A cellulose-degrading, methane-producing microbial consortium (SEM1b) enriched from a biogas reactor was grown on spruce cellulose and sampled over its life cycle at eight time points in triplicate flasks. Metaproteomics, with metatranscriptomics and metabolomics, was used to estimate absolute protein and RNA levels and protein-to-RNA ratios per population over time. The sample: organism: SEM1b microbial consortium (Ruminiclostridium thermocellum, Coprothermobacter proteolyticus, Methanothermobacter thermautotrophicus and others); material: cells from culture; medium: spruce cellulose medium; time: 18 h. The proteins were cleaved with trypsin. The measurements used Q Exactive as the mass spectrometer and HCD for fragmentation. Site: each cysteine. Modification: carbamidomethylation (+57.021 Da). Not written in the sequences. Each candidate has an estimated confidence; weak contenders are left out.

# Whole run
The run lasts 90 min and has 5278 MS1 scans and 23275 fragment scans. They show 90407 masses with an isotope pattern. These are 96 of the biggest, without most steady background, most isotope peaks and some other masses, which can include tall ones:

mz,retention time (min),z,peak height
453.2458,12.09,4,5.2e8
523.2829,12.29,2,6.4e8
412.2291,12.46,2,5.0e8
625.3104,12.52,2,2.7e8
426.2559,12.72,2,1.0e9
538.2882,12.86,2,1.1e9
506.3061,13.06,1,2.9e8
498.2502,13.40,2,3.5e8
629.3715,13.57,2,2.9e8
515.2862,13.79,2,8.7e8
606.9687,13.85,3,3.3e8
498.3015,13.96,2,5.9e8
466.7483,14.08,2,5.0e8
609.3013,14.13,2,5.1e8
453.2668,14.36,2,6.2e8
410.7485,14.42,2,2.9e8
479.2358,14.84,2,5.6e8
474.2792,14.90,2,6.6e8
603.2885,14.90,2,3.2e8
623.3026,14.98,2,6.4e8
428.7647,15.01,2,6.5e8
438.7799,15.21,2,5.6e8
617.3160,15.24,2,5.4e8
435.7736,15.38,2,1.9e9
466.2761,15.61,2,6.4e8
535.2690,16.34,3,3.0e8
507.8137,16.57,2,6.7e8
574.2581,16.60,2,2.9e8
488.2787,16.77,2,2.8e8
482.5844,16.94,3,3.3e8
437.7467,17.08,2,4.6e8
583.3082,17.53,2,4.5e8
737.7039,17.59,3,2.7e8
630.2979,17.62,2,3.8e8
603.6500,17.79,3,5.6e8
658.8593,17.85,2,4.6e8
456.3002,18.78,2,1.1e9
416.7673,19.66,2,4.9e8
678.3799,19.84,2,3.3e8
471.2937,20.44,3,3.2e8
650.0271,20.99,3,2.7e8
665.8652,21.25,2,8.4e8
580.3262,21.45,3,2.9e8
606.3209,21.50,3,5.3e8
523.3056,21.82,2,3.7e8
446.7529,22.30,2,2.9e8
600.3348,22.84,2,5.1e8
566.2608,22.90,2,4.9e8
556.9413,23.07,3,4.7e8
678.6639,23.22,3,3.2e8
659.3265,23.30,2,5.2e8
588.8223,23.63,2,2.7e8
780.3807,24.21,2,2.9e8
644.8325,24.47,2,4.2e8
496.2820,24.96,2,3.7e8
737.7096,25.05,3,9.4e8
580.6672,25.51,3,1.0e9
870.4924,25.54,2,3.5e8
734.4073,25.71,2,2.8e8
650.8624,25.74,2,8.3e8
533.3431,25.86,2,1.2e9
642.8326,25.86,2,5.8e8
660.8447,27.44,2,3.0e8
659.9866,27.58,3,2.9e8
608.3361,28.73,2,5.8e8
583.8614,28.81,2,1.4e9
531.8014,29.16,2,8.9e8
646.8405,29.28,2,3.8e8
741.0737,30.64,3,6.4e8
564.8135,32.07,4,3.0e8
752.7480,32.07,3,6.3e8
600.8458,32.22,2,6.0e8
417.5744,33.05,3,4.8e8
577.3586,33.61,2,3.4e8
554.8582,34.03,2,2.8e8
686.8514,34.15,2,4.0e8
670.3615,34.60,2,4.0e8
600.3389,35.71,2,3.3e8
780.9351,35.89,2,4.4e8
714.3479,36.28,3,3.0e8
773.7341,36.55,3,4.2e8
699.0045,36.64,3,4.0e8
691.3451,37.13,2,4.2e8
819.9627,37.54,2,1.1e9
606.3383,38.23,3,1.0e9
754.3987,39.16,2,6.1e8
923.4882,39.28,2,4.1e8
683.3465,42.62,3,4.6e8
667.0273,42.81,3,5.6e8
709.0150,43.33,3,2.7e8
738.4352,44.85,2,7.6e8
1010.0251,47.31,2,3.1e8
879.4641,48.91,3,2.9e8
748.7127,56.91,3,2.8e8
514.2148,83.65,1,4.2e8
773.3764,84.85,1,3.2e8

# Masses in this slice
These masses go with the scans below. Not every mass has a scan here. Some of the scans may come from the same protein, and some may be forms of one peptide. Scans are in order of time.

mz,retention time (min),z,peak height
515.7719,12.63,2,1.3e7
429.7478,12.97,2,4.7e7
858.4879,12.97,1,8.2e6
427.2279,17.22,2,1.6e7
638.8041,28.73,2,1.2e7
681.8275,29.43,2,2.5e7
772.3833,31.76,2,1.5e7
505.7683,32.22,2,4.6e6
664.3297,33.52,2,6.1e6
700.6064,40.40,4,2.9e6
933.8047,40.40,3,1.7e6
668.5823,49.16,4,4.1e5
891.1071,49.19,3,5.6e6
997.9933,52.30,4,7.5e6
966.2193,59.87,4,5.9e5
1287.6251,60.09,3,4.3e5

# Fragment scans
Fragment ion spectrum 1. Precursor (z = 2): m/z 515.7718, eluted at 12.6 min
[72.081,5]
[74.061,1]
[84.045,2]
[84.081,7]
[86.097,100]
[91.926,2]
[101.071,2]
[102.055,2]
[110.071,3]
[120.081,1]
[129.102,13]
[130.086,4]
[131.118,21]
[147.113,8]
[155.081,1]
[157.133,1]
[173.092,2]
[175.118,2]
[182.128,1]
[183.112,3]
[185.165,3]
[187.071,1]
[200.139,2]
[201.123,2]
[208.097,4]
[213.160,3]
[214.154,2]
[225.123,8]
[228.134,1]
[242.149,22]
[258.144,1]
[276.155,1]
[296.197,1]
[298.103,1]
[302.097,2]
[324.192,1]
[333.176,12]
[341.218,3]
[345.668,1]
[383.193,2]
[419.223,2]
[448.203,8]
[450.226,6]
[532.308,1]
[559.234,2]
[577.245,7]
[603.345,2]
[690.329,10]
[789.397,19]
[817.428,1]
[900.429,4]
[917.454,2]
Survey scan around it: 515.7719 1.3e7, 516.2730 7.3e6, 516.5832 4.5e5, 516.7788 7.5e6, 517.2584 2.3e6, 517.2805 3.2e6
Identified fragments: no assignments
Putative peptide: no peptide assigned

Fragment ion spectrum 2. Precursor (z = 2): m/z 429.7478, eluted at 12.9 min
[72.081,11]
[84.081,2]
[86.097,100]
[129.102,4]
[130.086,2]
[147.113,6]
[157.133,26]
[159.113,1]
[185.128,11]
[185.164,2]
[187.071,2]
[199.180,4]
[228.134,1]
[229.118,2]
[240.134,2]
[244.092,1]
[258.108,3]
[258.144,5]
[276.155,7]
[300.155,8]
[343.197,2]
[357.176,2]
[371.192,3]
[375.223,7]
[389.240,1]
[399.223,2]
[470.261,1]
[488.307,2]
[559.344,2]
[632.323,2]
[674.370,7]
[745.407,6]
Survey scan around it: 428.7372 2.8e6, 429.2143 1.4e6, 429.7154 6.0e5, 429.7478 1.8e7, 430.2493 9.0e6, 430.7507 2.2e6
Identified fragments:
m/z 147.113: y1
m/z 276.155: y2
m/z 375.223: y3
m/z 488.307: y4
m/z 559.344: y5
m/z 674.370: y6
m/z 745.407: y7
m/z 185.128: b2
m/z 300.155: b3
m/z 371.192: b4
m/z 129.102: y1-H2O
m/z 130.086: y1-NH3
m/z 258.144: y2-H2O
m/z 157.133: a2
m/z 343.197: a4
m/z 187.071: internal AD
m/z 229.118: internal VE
m/z 258.108: internal ADA
m/z 399.223: internal DAIV
m/z 72.081: Imm-V
m/z 84.081: Imm-K-NH3
m/z 86.097: Imm-L/I
Putative peptide: LADAIVEK 90%

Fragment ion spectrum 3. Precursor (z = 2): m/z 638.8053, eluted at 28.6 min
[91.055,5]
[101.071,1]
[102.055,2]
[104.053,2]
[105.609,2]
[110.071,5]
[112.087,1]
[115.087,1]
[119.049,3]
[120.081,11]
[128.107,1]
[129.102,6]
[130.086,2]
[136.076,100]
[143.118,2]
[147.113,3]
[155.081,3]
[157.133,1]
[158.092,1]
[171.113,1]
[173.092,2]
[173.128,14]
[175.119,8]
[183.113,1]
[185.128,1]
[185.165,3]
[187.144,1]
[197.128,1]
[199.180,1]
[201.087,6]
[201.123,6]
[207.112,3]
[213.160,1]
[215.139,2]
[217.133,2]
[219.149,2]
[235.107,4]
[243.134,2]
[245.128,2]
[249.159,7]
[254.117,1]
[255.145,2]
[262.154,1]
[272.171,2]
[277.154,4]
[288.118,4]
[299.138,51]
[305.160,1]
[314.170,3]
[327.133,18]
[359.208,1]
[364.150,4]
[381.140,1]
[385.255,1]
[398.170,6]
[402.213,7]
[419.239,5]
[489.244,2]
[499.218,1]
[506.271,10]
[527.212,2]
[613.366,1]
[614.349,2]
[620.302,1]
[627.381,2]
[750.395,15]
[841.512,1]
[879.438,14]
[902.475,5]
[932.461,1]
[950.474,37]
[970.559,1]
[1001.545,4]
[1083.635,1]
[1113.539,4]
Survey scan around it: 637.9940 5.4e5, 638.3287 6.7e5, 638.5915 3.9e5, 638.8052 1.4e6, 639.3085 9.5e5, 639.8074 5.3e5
Identified fragments:
m/z 175.119: y1
m/z 419.239: y3
m/z 506.271: y4
m/z 750.395: y6
m/z 879.438: y7
m/z 950.474: y8
m/z 1113.539: y9
m/z 327.133: b2
m/z 398.170: b3
m/z 527.212: b4
m/z 158.092: y1-NH3
m/z 305.160: y2-NH3
m/z 402.213: y3-NH3
m/z 489.244: y4-NH3
m/z 932.461: y8-H2O
m/z 299.138: a2
m/z 499.218: a4
m/z 173.092: internal AE-CO
m/z 201.087: internal AE
m/z 207.112: internal YA-CO
m/z 215.139: internal EI-CO
m/z 217.133: internal PF-CO
m/z 235.107: internal YA
m/z 243.134: internal EI
m/z 245.128: internal PF
m/z 314.170: internal AEI
m/z 364.150: internal YAE
m/z 102.055: Imm-E
m/z 104.053: Imm-M
m/z 112.087: Imm-R-NH3
m/z 120.081: Imm-F
m/z 136.076: Imm-Y
Putative peptide: YYAEIMSPFR 99%

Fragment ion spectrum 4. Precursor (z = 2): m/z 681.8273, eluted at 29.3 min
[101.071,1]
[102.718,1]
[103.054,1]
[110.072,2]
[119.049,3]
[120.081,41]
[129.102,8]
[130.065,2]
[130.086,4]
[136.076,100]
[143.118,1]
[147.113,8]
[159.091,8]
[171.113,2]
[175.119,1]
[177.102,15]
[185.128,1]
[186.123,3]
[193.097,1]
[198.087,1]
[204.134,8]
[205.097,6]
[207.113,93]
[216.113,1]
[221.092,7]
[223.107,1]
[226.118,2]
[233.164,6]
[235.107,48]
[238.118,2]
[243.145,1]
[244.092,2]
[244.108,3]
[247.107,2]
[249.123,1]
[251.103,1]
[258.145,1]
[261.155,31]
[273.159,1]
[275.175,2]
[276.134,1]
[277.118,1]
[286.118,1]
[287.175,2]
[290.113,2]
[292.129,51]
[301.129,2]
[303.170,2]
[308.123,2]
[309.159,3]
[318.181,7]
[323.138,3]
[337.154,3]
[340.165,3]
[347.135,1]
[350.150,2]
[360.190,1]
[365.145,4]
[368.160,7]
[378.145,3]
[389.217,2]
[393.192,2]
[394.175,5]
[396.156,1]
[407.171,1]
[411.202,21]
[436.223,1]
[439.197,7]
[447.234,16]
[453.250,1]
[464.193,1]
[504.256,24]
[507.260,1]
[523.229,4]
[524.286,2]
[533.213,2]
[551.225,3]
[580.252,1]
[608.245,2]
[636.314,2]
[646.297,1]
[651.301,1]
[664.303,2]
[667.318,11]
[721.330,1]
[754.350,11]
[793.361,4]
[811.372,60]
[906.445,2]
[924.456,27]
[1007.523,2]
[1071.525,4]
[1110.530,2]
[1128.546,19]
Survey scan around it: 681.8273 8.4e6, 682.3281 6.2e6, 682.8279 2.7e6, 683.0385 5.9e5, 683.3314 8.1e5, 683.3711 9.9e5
Identified fragments:
m/z 147.113: y1
m/z 204.134: y2
m/z 261.155: y3
m/z 447.234: y4
m/z 504.256: y5
m/z 667.318: y6
m/z 754.350: y7
m/z 811.372: y8
m/z 924.456: y9
m/z 1071.525: y10
m/z 1128.546: y11
m/z 235.107: b2
m/z 292.129: b3
m/z 439.197: b4
m/z 129.102: y1-H2O
m/z 130.086: y1-NH3
m/z 186.123: y2-H2O
m/z 243.145: y3-H2O
m/z 793.361: y8-H2O
m/z 906.445: y9-H2O
m/z 1110.530: y11-H2O
m/z 207.113: a2
m/z 411.202: a4
m/z 143.118: internal IG-CO
m/z 171.113: internal IG
m/z 177.102: internal GF-CO
m/z 193.097: internal YG-CO
m/z 205.097: internal GF
m/z 216.113: internal GW-CO
m/z 221.092: internal YG
m/z 223.107: internal SY-CO
m/z 244.108: internal GW
m/z 251.103: internal SY
m/z 258.145: internal IGS
m/z 290.113: internal GSY-H2O
m/z 301.129: internal GWG
m/z 308.123: internal GSY
m/z 318.181: internal GFI
m/z 365.145: internal GSYG
m/z 368.160: internal YGF
m/z 407.171: internal YGW
m/z 464.193: internal YGWG
m/z 120.081: Imm-F
m/z 136.076: Imm-Y
m/z 159.091: Imm-W
Putative peptide: AYGFIGSYGWGGK 99%

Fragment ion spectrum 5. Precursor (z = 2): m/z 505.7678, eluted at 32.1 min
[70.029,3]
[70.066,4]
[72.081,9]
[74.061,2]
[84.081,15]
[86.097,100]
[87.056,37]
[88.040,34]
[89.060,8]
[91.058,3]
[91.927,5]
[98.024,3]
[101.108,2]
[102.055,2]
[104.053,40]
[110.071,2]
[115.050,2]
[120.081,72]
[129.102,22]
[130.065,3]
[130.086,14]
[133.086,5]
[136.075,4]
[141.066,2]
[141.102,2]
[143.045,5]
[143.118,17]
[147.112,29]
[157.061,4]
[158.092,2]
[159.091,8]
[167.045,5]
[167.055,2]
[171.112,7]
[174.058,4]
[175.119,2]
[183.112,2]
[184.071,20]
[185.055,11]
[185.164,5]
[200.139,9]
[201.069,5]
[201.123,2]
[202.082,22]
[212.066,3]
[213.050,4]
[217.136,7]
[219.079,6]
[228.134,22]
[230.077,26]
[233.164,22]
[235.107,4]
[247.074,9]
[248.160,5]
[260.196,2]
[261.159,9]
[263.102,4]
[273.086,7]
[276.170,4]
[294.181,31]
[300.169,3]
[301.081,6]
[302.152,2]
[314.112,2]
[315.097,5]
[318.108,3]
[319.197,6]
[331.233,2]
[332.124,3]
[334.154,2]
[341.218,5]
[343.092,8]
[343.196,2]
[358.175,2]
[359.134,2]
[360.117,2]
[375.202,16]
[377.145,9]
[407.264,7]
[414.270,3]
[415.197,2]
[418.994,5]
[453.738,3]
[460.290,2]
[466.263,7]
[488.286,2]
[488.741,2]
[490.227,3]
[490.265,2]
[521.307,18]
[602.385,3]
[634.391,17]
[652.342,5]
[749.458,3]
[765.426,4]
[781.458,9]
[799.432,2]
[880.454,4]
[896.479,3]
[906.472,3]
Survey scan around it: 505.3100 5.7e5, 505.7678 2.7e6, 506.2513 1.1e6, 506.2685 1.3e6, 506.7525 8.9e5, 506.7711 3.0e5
Identified fragments:
m/z 147.112: y1
m/z 294.181: y2
m/z 407.264: y3
m/z 521.307: y4
m/z 261.159: y4 2+
m/z 634.391: y5
m/z 781.458: y6
m/z 896.479: y7
m/z 230.077: b2
m/z 377.145: b3
m/z 490.227: b4
m/z 129.102: y1-H2O
m/z 130.086: y1-NH3
m/z 276.170: y2-H2O
m/z 212.066: b2-H2O
m/z 213.050: b2-NH3
m/z 359.134: b3-H2O
m/z 360.117: b3-NH3
m/z 87.056: a1
m/z 202.082: a2
m/z 200.139: internal IN-CO
m/z 228.134: internal IN
m/z 235.107: internal DF-CO
m/z 263.102: internal DF
m/z 341.218: internal INI
m/z 375.202: internal FIN
m/z 488.286: internal FINI
m/z 84.081: Imm-K-NH3
m/z 86.097: Imm-L/I
m/z 88.040: Imm-D
m/z 101.108: Imm-K
m/z 120.081: Imm-F
Putative peptide: NDFINIFK 99%
Likely also present: MDLWFATK [z=2] - b2 247.074, y2 248.160, y3 319.197, y4 466.263, y5 652.342, y6 765.426, y7 880.454

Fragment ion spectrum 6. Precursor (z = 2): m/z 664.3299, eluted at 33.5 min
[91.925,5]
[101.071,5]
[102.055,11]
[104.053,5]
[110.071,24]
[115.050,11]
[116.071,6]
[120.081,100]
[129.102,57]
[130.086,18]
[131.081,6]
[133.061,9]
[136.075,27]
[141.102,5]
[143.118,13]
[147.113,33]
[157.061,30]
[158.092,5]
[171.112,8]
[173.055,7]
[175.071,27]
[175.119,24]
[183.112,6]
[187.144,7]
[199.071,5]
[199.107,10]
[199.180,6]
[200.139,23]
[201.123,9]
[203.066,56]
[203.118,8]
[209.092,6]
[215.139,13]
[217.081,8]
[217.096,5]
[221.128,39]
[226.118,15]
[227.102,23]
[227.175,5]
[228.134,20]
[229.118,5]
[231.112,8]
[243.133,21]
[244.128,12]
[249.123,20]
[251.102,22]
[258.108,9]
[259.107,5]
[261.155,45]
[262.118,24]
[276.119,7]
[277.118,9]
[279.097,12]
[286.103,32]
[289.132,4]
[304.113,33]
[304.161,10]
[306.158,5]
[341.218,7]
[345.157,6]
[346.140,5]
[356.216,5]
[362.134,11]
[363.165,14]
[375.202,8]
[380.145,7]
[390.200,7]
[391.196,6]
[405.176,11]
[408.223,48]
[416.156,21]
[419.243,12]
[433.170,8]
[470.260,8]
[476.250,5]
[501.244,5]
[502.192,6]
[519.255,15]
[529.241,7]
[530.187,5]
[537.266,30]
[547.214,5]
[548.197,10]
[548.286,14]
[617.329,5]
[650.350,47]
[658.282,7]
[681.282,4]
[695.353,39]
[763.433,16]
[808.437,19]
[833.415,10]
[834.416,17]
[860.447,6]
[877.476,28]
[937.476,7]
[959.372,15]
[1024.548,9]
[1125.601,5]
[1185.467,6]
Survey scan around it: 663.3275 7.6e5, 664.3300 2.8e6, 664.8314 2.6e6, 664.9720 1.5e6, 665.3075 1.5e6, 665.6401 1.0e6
Identified fragments:
m/z 147.113: y1
m/z 261.155: y2
m/z 408.223: y3
m/z 537.266: y4
m/z 650.350: y5
m/z 763.433: y6
m/z 877.476: y7
m/z 1024.548: y8
m/z 1125.601: y9
m/z 203.066: b2
m/z 304.113: b3
m/z 129.102: y1-H2O
m/z 130.086: y1-NH3
m/z 244.128: y2-NH3
m/z 391.196: y3-NH3
m/z 519.255: y4-H2O
m/z 860.447: y7-NH3
m/z 286.103: b3-H2O
m/z 433.170: b4-H2O
m/z 547.214: b5-H2O
m/z 548.197: b5-NH3
m/z 175.071: a2
m/z 276.119: a3
m/z 341.218: internal NIL
m/z 345.157: internal TFN-H2O
m/z 356.216: internal ILE
m/z 363.165: internal TFN
m/z 375.202: internal FNI
m/z 390.200: internal LEF
m/z 470.260: internal NILE
m/z 476.250: internal TFNI
m/z 102.055: Imm-E
m/z 120.081: Imm-F
Putative peptide: SDTFNILEFNK 99%
Likely also present: YDHIEEGDPEIFELMR [z=3] - y1 175.119, b2 279.097, y2 306.158, b3 416.156, y3 419.243, b4 529.241, y4 548.286, b5 658.282, y5 695.353, y6 808.437, y7 937.476, b8 959.372, b10 1185.467

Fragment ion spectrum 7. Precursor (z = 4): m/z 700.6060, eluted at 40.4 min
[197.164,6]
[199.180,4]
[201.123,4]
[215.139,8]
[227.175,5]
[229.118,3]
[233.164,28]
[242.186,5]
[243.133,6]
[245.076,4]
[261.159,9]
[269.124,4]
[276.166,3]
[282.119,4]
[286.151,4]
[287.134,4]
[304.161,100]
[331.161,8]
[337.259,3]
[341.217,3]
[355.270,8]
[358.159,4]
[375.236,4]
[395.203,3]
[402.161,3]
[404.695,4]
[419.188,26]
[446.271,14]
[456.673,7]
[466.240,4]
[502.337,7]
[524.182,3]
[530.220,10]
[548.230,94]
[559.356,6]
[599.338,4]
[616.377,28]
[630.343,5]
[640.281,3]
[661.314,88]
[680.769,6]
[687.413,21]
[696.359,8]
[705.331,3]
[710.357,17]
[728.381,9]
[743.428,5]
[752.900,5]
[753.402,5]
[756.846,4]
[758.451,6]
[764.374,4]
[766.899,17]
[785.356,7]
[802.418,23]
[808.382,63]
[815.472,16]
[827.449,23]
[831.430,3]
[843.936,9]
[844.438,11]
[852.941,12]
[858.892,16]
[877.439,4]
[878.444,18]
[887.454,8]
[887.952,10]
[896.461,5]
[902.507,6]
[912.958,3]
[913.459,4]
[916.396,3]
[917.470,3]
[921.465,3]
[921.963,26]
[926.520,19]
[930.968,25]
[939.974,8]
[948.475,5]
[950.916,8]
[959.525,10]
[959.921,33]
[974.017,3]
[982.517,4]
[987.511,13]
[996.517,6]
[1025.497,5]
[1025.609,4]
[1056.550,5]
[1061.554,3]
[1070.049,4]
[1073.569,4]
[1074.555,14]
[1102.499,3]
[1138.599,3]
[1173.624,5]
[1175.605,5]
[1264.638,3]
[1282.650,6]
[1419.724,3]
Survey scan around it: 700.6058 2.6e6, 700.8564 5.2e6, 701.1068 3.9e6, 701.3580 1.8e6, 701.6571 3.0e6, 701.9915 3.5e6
Identified fragments:
m/z 304.161: y2
m/z 419.188: y3
m/z 548.230: y4
m/z 661.314: y5
m/z 331.161: y5 2+
m/z 808.382: y6
m/z 404.695: y6 2+
m/z 921.465: y7
m/z 887.952: y16 2+
m/z 242.186: b2
m/z 355.270: b3
m/z 502.337: b4
m/z 878.444: b7
m/z 1138.599: b9
m/z 1282.650: b11
m/z 710.357: b12 2+
m/z 766.899: b13 2+
m/z 802.418: b14 2+
m/z 852.941: b15 2+
m/z 896.461: b16 2+
m/z 939.974: b17 2+
m/z 996.517: b18 2+
m/z 1070.049: b19 2+
m/z 286.151: y2-H2O
m/z 287.134: y2-NH3
m/z 402.161: y3-NH3
m/z 530.220: y4-H2O
m/z 337.259: b3-H2O
m/z 1264.638: b11-H2O
m/z 843.936: b15-H2O 2+
m/z 887.454: b16-H2O 2+
m/z 930.968: b17-H2O 2+
m/z 987.511: b18-H2O 2+
m/z 199.180: internal LL-CO
m/z 201.123: internal SL
m/z 215.139: internal IE-CO
m/z 227.175: internal LL
m/z 233.164: internal LF-CO
m/z 243.133: internal IE
m/z 245.076: internal ED
m/z 261.159: internal LF
m/z 282.119: internal GSH
m/z 358.159: internal IED
m/z 395.203: internal LGSH
m/z 524.182: internal FTCD
m/z 844.438: b15-H2O 2+ 13C
Putative peptide: KLLFTCDFLGSHLATSSLFIEDER 99%
Likely also present: KIEDIEVVVNGSGAAGIAVTR [z=3] - y2 276.166, y3 375.236, y4 446.271, y5 559.356, b5 599.338, y6 616.377, y7 687.413, b6 728.381, y8 758.451, y9 815.472, b7 827.449, y10 902.507, b8 926.520, y11 959.525, y12 1073.569

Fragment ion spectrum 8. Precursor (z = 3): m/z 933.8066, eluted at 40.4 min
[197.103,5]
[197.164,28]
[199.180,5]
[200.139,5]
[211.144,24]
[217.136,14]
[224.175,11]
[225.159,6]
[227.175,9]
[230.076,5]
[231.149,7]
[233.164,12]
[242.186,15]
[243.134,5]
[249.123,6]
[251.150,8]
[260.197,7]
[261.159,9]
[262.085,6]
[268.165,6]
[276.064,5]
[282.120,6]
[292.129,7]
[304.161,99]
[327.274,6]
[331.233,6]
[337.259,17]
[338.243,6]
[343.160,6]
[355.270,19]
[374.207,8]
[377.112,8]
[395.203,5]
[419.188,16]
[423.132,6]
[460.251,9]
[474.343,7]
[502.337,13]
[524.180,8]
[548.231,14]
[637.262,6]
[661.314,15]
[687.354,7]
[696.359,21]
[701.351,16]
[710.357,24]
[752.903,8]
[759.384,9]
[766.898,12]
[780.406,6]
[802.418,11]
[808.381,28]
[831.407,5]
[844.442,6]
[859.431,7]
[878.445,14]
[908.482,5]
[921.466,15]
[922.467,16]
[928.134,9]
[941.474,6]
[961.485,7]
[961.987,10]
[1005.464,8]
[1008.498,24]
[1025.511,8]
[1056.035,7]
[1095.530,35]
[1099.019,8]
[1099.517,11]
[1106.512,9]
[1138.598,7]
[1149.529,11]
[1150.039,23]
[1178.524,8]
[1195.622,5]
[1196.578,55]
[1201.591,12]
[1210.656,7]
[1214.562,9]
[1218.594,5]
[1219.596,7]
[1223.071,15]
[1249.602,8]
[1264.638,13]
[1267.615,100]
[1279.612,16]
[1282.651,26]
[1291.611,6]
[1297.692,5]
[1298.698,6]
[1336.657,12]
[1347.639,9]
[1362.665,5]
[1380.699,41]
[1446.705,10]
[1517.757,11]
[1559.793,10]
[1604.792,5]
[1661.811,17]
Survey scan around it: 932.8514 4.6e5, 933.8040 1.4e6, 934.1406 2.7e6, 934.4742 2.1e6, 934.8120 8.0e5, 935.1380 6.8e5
Same neutral mass as scan 7, in a different charge state and at about the same time. Recurring here: that scan's b13 2+, b14 2+, y2, y3, y4, y5, y6 and y7.
Identified fragments:
m/z 304.161: y2
m/z 419.188: y3
m/z 548.231: y4
m/z 661.314: y5
m/z 808.381: y6
m/z 921.466: y7
m/z 1008.498: y8
m/z 1095.530: y9
m/z 1196.578: y10
m/z 1267.615: y11
m/z 1380.699: y12
m/z 1517.757: y13
m/z 759.384: y13 2+
m/z 1604.792: y14
m/z 1661.811: y15
m/z 831.407: y15 2+
m/z 961.485: y17 2+
m/z 1099.019: y19 2+
m/z 1149.529: y20 2+
m/z 1223.071: y21 2+
m/z 1279.612: y22 2+
m/z 242.186: b2
m/z 355.270: b3
m/z 502.337: b4
m/z 878.445: b7
m/z 1025.511: b8
m/z 1138.598: b9
m/z 1195.622: b10
m/z 1282.651: b11
m/z 710.357: b12 2+
m/z 766.898: b13 2+
m/z 802.418: b14 2+
m/z 1249.602: y11-H2O
m/z 1214.562: y21-NH3 2+
m/z 224.175: b2-H2O
m/z 225.159: b2-NH3
m/z 337.259: b3-H2O
m/z 338.243: b3-NH3
m/z 1264.638: b11-H2O
m/z 701.351: b12-H2O 2+
m/z 327.274: a3
m/z 474.343: a4
m/z 928.134: prec-NH3 3+
m/z 199.180: internal LL-CO
m/z 227.175: internal LL
m/z 233.164: internal LF-CO
m/z 243.134: internal IE
m/z 249.123: internal FT
m/z 251.150: internal HL
m/z 261.159: internal LF
m/z 262.085: internal TC
m/z 276.064: internal CD
m/z 282.120: internal GSH
m/z 377.112: internal TCD
m/z 395.203: internal LGSH
m/z 423.132: internal CDF
m/z 524.180: internal FTCD
m/z 922.467: y7 13C
m/z 961.987: y17 2+ 13C
m/z 1099.517: y19 2+ 13C
m/z 1150.039: y20 2+ 13C
Putative peptide: KLLFTCDFLGSHLATSSLFIEDER 99%

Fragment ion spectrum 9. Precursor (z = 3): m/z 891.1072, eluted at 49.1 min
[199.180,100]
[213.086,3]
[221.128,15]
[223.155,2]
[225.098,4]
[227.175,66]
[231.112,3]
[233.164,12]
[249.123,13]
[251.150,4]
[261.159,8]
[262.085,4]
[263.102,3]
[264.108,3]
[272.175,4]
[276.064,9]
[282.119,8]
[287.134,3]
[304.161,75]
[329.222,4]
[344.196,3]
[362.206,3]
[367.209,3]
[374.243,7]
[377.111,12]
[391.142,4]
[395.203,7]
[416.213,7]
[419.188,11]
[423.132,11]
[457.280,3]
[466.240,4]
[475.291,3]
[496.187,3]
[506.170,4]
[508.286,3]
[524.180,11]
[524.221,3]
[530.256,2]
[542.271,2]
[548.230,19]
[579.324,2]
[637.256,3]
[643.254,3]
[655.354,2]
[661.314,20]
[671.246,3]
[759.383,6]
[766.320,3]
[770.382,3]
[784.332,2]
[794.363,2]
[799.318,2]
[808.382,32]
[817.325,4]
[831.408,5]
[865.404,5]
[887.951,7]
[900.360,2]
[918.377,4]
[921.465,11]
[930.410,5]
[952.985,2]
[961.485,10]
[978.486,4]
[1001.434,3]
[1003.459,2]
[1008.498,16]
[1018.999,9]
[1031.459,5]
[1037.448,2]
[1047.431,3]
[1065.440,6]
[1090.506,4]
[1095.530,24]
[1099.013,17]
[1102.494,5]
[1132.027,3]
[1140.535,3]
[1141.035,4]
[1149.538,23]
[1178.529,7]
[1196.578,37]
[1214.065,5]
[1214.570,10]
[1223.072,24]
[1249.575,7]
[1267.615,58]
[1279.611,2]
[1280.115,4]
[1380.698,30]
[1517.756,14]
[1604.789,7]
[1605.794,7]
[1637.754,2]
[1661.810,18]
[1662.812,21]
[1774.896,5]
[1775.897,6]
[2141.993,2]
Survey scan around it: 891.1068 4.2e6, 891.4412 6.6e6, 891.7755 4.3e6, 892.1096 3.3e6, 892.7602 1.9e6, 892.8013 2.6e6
Relative to scan 7, this peptide measures about 128.10 Da lighter. Recurring here: that scan's y2, y3, y4, y5, y6, y7 and y16 2+. Moved by the same mass: scan 7's b3 to 227.175 (b2 here), b4 to 374.243 (b3 here).
Identified fragments:
m/z 304.161: y2
m/z 419.188: y3
m/z 548.230: y4
m/z 661.314: y5
m/z 808.382: y6
m/z 921.465: y7
m/z 1008.498: y8
m/z 1095.530: y9
m/z 1196.578: y10
m/z 1267.615: y11
m/z 1380.698: y12
m/z 1517.756: y13
m/z 759.383: y13 2+
m/z 1604.789: y14
m/z 1661.810: y15
m/z 831.408: y15 2+
m/z 1774.896: y16
m/z 887.951: y16 2+
m/z 961.485: y17 2+
m/z 1018.999: y18 2+
m/z 1099.013: y19 2+
m/z 1149.538: y20 2+
m/z 1223.072: y21 2+
m/z 1279.611: y22 2+
m/z 227.175: b2
m/z 374.243: b3
m/z 475.291: b4
m/z 287.134: y2-NH3
m/z 1090.506: y19-NH3 2+
m/z 1140.535: y20-H2O 2+
m/z 1214.065: y21-H2O 2+
m/z 457.280: b4-H2O
m/z 199.180: a2
m/z 221.128: internal FT-CO
m/z 223.155: internal HL-CO
m/z 225.098: internal SH
m/z 231.112: internal FT-H2O
m/z 233.164: internal LF-CO
m/z 249.123: internal FT
m/z 251.150: internal HL
m/z 261.159: internal LF
m/z 262.085: internal TC
m/z 263.102: internal DF
m/z 264.108: internal GSH-H2O
m/z 276.064: internal CD
m/z 282.119: internal GSH
m/z 344.196: internal LFT-H2O
m/z 362.206: internal LFT
m/z 377.111: internal TCD
m/z 395.203: internal LGSH
m/z 423.132: internal CDF
m/z 524.180: internal FTCD
m/z 1141.035: y20-H2O 2+ 13C
m/z 1214.570: y21-H2O 2+ 13C
m/z 1280.115: y22 2+ 13C
m/z 1605.794: y14 13C
m/z 1662.812: y15 13C
m/z 1775.897: y16 13C
Putative peptide: LLFTCDFLGSHLATSSLFIEDER 99%

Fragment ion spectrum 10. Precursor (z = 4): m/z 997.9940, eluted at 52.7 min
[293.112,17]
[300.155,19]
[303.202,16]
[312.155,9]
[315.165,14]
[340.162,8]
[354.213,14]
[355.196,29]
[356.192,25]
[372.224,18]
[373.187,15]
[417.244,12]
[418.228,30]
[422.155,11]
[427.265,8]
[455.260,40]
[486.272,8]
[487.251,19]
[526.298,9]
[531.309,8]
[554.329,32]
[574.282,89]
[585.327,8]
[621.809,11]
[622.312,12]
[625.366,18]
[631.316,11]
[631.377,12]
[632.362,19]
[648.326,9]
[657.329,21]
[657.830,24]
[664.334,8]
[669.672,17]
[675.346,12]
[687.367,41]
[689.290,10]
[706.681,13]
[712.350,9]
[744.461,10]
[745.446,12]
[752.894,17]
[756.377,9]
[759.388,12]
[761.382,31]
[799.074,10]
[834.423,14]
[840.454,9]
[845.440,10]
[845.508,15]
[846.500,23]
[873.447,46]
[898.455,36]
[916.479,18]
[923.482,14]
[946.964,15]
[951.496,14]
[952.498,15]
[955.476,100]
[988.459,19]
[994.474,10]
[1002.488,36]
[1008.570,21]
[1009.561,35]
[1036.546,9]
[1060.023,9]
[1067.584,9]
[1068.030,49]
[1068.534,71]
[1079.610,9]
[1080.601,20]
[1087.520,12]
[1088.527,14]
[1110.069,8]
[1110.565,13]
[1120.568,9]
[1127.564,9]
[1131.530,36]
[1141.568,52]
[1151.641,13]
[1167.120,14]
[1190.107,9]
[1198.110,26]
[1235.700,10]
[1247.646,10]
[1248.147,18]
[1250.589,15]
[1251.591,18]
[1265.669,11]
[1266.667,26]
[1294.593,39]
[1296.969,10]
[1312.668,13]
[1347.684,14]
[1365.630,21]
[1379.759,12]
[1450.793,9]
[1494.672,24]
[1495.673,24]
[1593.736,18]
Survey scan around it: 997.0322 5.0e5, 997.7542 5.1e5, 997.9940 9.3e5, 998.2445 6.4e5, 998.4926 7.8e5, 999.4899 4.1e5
Identified fragments:
m/z 372.224: y3
m/z 487.251: y4
m/z 574.282: y5
m/z 687.367: y6
m/z 873.447: y7
m/z 1002.488: y8
m/z 1131.530: y9
m/z 1294.593: y10
m/z 1365.630: y11
m/z 1494.672: y12
m/z 585.327: b5
m/z 845.440: b7
m/z 916.479: b8
m/z 752.894: b14 2+
m/z 834.423: b15 2+
m/z 898.455: b16 2+
m/z 955.476: b17 2+
m/z 669.672: b18 3+
m/z 354.213: y3-H2O
m/z 355.196: y3-NH3
m/z 946.964: b17-NH3 2+
m/z 340.162: internal QNP
m/z 422.155: internal YEE
m/z 1495.673: y12 13C
Putative peptide: KLDIDM(+15.99)IAPSHGPIYQNPDFIIEAYEEWISDQPK 90%

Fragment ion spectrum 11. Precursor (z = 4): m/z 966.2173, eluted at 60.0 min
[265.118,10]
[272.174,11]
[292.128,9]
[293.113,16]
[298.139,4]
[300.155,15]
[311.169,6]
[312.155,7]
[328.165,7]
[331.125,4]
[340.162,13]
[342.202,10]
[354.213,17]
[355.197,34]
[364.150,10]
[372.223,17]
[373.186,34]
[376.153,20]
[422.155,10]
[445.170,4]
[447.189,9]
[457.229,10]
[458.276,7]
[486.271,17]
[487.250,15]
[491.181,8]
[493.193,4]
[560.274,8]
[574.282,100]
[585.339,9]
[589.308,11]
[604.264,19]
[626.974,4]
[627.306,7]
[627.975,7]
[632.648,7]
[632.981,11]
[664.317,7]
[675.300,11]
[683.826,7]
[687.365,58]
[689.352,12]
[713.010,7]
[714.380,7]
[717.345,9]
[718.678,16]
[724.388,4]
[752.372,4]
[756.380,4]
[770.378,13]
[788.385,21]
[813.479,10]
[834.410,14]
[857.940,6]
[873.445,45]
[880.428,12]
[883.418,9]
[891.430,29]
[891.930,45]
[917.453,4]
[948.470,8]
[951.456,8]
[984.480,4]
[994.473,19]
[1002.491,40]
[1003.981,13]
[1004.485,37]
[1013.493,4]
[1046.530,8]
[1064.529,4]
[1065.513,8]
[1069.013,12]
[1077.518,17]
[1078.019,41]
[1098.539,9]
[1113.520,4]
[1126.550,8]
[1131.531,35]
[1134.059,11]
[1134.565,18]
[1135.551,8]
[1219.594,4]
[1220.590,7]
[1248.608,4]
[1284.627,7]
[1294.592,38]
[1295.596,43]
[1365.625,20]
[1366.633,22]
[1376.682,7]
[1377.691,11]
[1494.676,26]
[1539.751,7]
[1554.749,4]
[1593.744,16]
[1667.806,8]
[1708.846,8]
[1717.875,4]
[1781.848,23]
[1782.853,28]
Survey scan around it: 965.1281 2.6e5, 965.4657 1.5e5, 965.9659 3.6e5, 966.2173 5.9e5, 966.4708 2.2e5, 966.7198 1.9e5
Identified fragments:
m/z 372.223: y3
m/z 487.250: y4
m/z 574.282: y5
m/z 687.365: y6
m/z 873.445: y7
m/z 1002.491: y8
m/z 1131.531: y9
m/z 1294.592: y10
m/z 1365.625: y11
m/z 1494.676: y12
m/z 1135.551: y29 3+
m/z 342.202: b3
m/z 457.229: b4
m/z 604.264: b5
m/z 717.345: b6
m/z 788.385: b7
m/z 1376.682: b13
m/z 1539.751: b14
m/z 770.378: b14 2+
m/z 1667.806: b15
m/z 834.410: b15 2+
m/z 1781.848: b16
m/z 891.430: b16 2+
m/z 1248.608: b22 2+
m/z 354.213: y3-H2O
m/z 355.197: y3-NH3
m/z 984.480: y8-H2O
m/z 1113.520: y9-H2O
m/z 724.388: b7-CH4SO
m/z 689.352: a6
m/z 265.118: internal YE-CO
m/z 292.128: internal YQ
m/z 293.113: internal YE
m/z 331.125: internal SDQ
m/z 340.162: internal QNP
m/z 364.150: internal EAY
m/z 376.153: internal IDM(+15.99)
m/z 422.155: internal YEE
m/z 445.170: internal EEW
m/z 447.189: internal DM(+15.99)IA
m/z 491.181: internal DIDM(+15.99)
m/z 493.193: internal EAYE
m/z 589.308: internal PSHGPI
m/z 891.930: b16 2+ 13C
m/z 1295.596: y10 13C
m/z 1366.633: y11 13C
m/z 1377.691: b13 13C
m/z 1782.853: b16 13C
Putative peptide: LDIDM(+15.99)IAPSHGPIYQNPDFIIEAYEEWISDQPK at M+1 99%

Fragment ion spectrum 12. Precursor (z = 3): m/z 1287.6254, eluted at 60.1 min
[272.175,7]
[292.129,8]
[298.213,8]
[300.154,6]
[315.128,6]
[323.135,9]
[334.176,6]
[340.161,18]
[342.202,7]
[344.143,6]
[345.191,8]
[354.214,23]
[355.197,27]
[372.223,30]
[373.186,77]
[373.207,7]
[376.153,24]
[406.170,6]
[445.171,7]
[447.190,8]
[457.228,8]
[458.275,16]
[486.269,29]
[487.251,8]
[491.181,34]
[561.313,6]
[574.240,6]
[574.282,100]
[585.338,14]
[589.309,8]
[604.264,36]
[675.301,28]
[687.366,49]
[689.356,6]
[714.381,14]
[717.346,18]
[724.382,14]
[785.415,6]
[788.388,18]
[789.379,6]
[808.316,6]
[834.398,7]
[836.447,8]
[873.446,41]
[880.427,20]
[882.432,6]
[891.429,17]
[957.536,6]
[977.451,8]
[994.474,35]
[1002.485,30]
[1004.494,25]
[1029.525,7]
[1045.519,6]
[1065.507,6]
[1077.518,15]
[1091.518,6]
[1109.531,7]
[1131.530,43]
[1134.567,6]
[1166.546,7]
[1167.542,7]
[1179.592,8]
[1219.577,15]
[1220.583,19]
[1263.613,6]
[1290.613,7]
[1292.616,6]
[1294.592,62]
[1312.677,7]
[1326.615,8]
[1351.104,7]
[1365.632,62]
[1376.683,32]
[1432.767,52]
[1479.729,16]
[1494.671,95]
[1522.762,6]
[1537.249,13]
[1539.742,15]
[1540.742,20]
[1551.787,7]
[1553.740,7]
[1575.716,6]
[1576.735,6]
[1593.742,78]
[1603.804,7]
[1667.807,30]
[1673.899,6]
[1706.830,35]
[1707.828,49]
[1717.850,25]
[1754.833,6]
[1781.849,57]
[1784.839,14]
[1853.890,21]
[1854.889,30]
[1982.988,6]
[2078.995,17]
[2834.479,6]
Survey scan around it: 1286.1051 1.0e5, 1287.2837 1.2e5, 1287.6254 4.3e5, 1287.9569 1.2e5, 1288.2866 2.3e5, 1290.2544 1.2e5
Compared with scan 10, the neutral mass is about 128.09 Da lighter. Recurring here: that scan's y5, y6, y7, y8, y9, y10, y11 and y12. Moved by the same mass, divided by the ion's charge: scan 10's b5 to 457.228 (b4 here), b7 to 717.346 (b6 here), b8 to 788.388 (b7 here), b17 2+ to 891.429 (b16 2+ here).
Identified fragments:
m/z 372.223: y3
m/z 487.251: y4
m/z 574.282: y5
m/z 687.366: y6
m/z 873.446: y7
m/z 1002.485: y8
m/z 1131.530: y9
m/z 1294.592: y10
m/z 1365.632: y11
m/z 1494.671: y12
m/z 342.202: b3
m/z 457.228: b4
m/z 604.264: b5
m/z 717.346: b6
m/z 788.388: b7
m/z 1109.531: b10
m/z 1166.546: b11
m/z 1263.613: b12
m/z 1376.683: b13
m/z 1539.742: b14
m/z 1667.807: b15
m/z 1781.849: b16
m/z 891.429: b16 2+
m/z 354.214: y3-H2O
m/z 355.197: y3-NH3
m/z 1290.613: y21-H2O 2+
m/z 724.382: b7-CH4SO
m/z 1091.518: b10-H2O
m/z 1603.804: b15-CH4SO
m/z 1717.850: b16-CH4SO
m/z 689.356: a6
m/z 292.129: internal YQ
m/z 340.161: internal QNP
m/z 344.143: internal DID
m/z 376.153: internal IDM(+15.99)
m/z 406.170: internal YQN
m/z 445.171: internal EEW
m/z 447.190: internal DM(+15.99)IA
m/z 491.181: internal DIDM(+15.99)
m/z 589.309: internal PSHGPI
m/z 1167.542: b11 13C
m/z 1540.742: b14 13C
Putative peptide: LDIDM(+15.99)IAPSHGPIYQNPDFIIEAYEEWISDQPK 90%

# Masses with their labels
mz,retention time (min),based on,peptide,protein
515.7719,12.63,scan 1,unassigned,-
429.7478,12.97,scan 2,LADAIVEK,Nitric oxide reductase (Type A flavoprotein FprA) (FMNprotein fprA) (Flavoprotein A) (B5Y6Y8)
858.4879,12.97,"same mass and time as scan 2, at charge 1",LADAIVEK,Nitric oxide reductase (Type A flavoprotein FprA) (FMNprotein fprA) (Flavoprotein A) (B5Y6Y8)
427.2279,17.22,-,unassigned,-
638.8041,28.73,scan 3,YYAEIMSPFR,Nitric oxide reductase (Type A flavoprotein FprA) (FMNprotein fprA) (Flavoprotein A) (B5Y6Y8)
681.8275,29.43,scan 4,AYGFIGSYGWGGK,Nitric oxide reductase (Type A flavoprotein FprA) (FMNprotein fprA) (Flavoprotein A) (B5Y6Y8)
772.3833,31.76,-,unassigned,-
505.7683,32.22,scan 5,NDFINIFK,Forkhead-associated protein (A3DF37)
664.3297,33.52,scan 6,SDTFNILEFNK,Forkhead-associated protein (A3DF37)
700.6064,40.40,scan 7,KLLFTCDFLGSHLATSSLFIEDER,Nitric oxide reductase (Type A flavoprotein FprA) (FMNprotein fprA) (Flavoprotein A) (B5Y6Y8)
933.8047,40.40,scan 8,KLLFTCDFLGSHLATSSLFIEDER,Nitric oxide reductase (Type A flavoprotein FprA) (FMNprotein fprA) (Flavoprotein A) (B5Y6Y8)
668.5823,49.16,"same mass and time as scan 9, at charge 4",LLFTCDFLGSHLATSSLFIEDER,Nitric oxide reductase (Type A flavoprotein FprA) (FMNprotein fprA) (Flavoprotein A) (B5Y6Y8)
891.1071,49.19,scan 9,LLFTCDFLGSHLATSSLFIEDER,Nitric oxide reductase (Type A flavoprotein FprA) (FMNprotein fprA) (Flavoprotein A) (B5Y6Y8)
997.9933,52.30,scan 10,KLDIDM(+15.99)IAPSHGPIYQNPDFIIEAYEEWISDQPK,Nitric oxide reductase (Type A flavoprotein FprA) (FMNprotein fprA) (Flavoprotein A) (B5Y6Y8)
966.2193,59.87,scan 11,LDIDM(+15.99)IAPSHGPIYQNPDFIIEAYEEWISDQPK at M+1,Nitric oxide reductase (Type A flavoprotein FprA) (FMNprotein fprA) (Flavoprotein A) (B5Y6Y8)
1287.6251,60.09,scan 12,LDIDM(+15.99)IAPSHGPIYQNPDFIIEAYEEWISDQPK,Nitric oxide reductase (Type A flavoprotein FprA) (FMNprotein fprA) (Flavoprotein A) (B5Y6Y8)

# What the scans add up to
- Scans 2, 3, 4, 7, 8, 9, 10, 11 and 12: 7 peptides of Nitric oxide reductase (Type A flavoprotein FprA) (FMNprotein fprA) (Flavoprotein A) (COPRO5265_0164, B5Y6Y8, Coprothermobacter proteolyticus). These scans cover residues 157-180, 189-198, 210-243, 329-341 and 378-385 of its 393 residues.
- Scans 5 and 6: 2 peptides of Forkhead-associated protein (Cthe_1334, A3DF37, Acetivibrio thermocellus). These scans cover residues 84-91 and 175-185 of its 520 residues.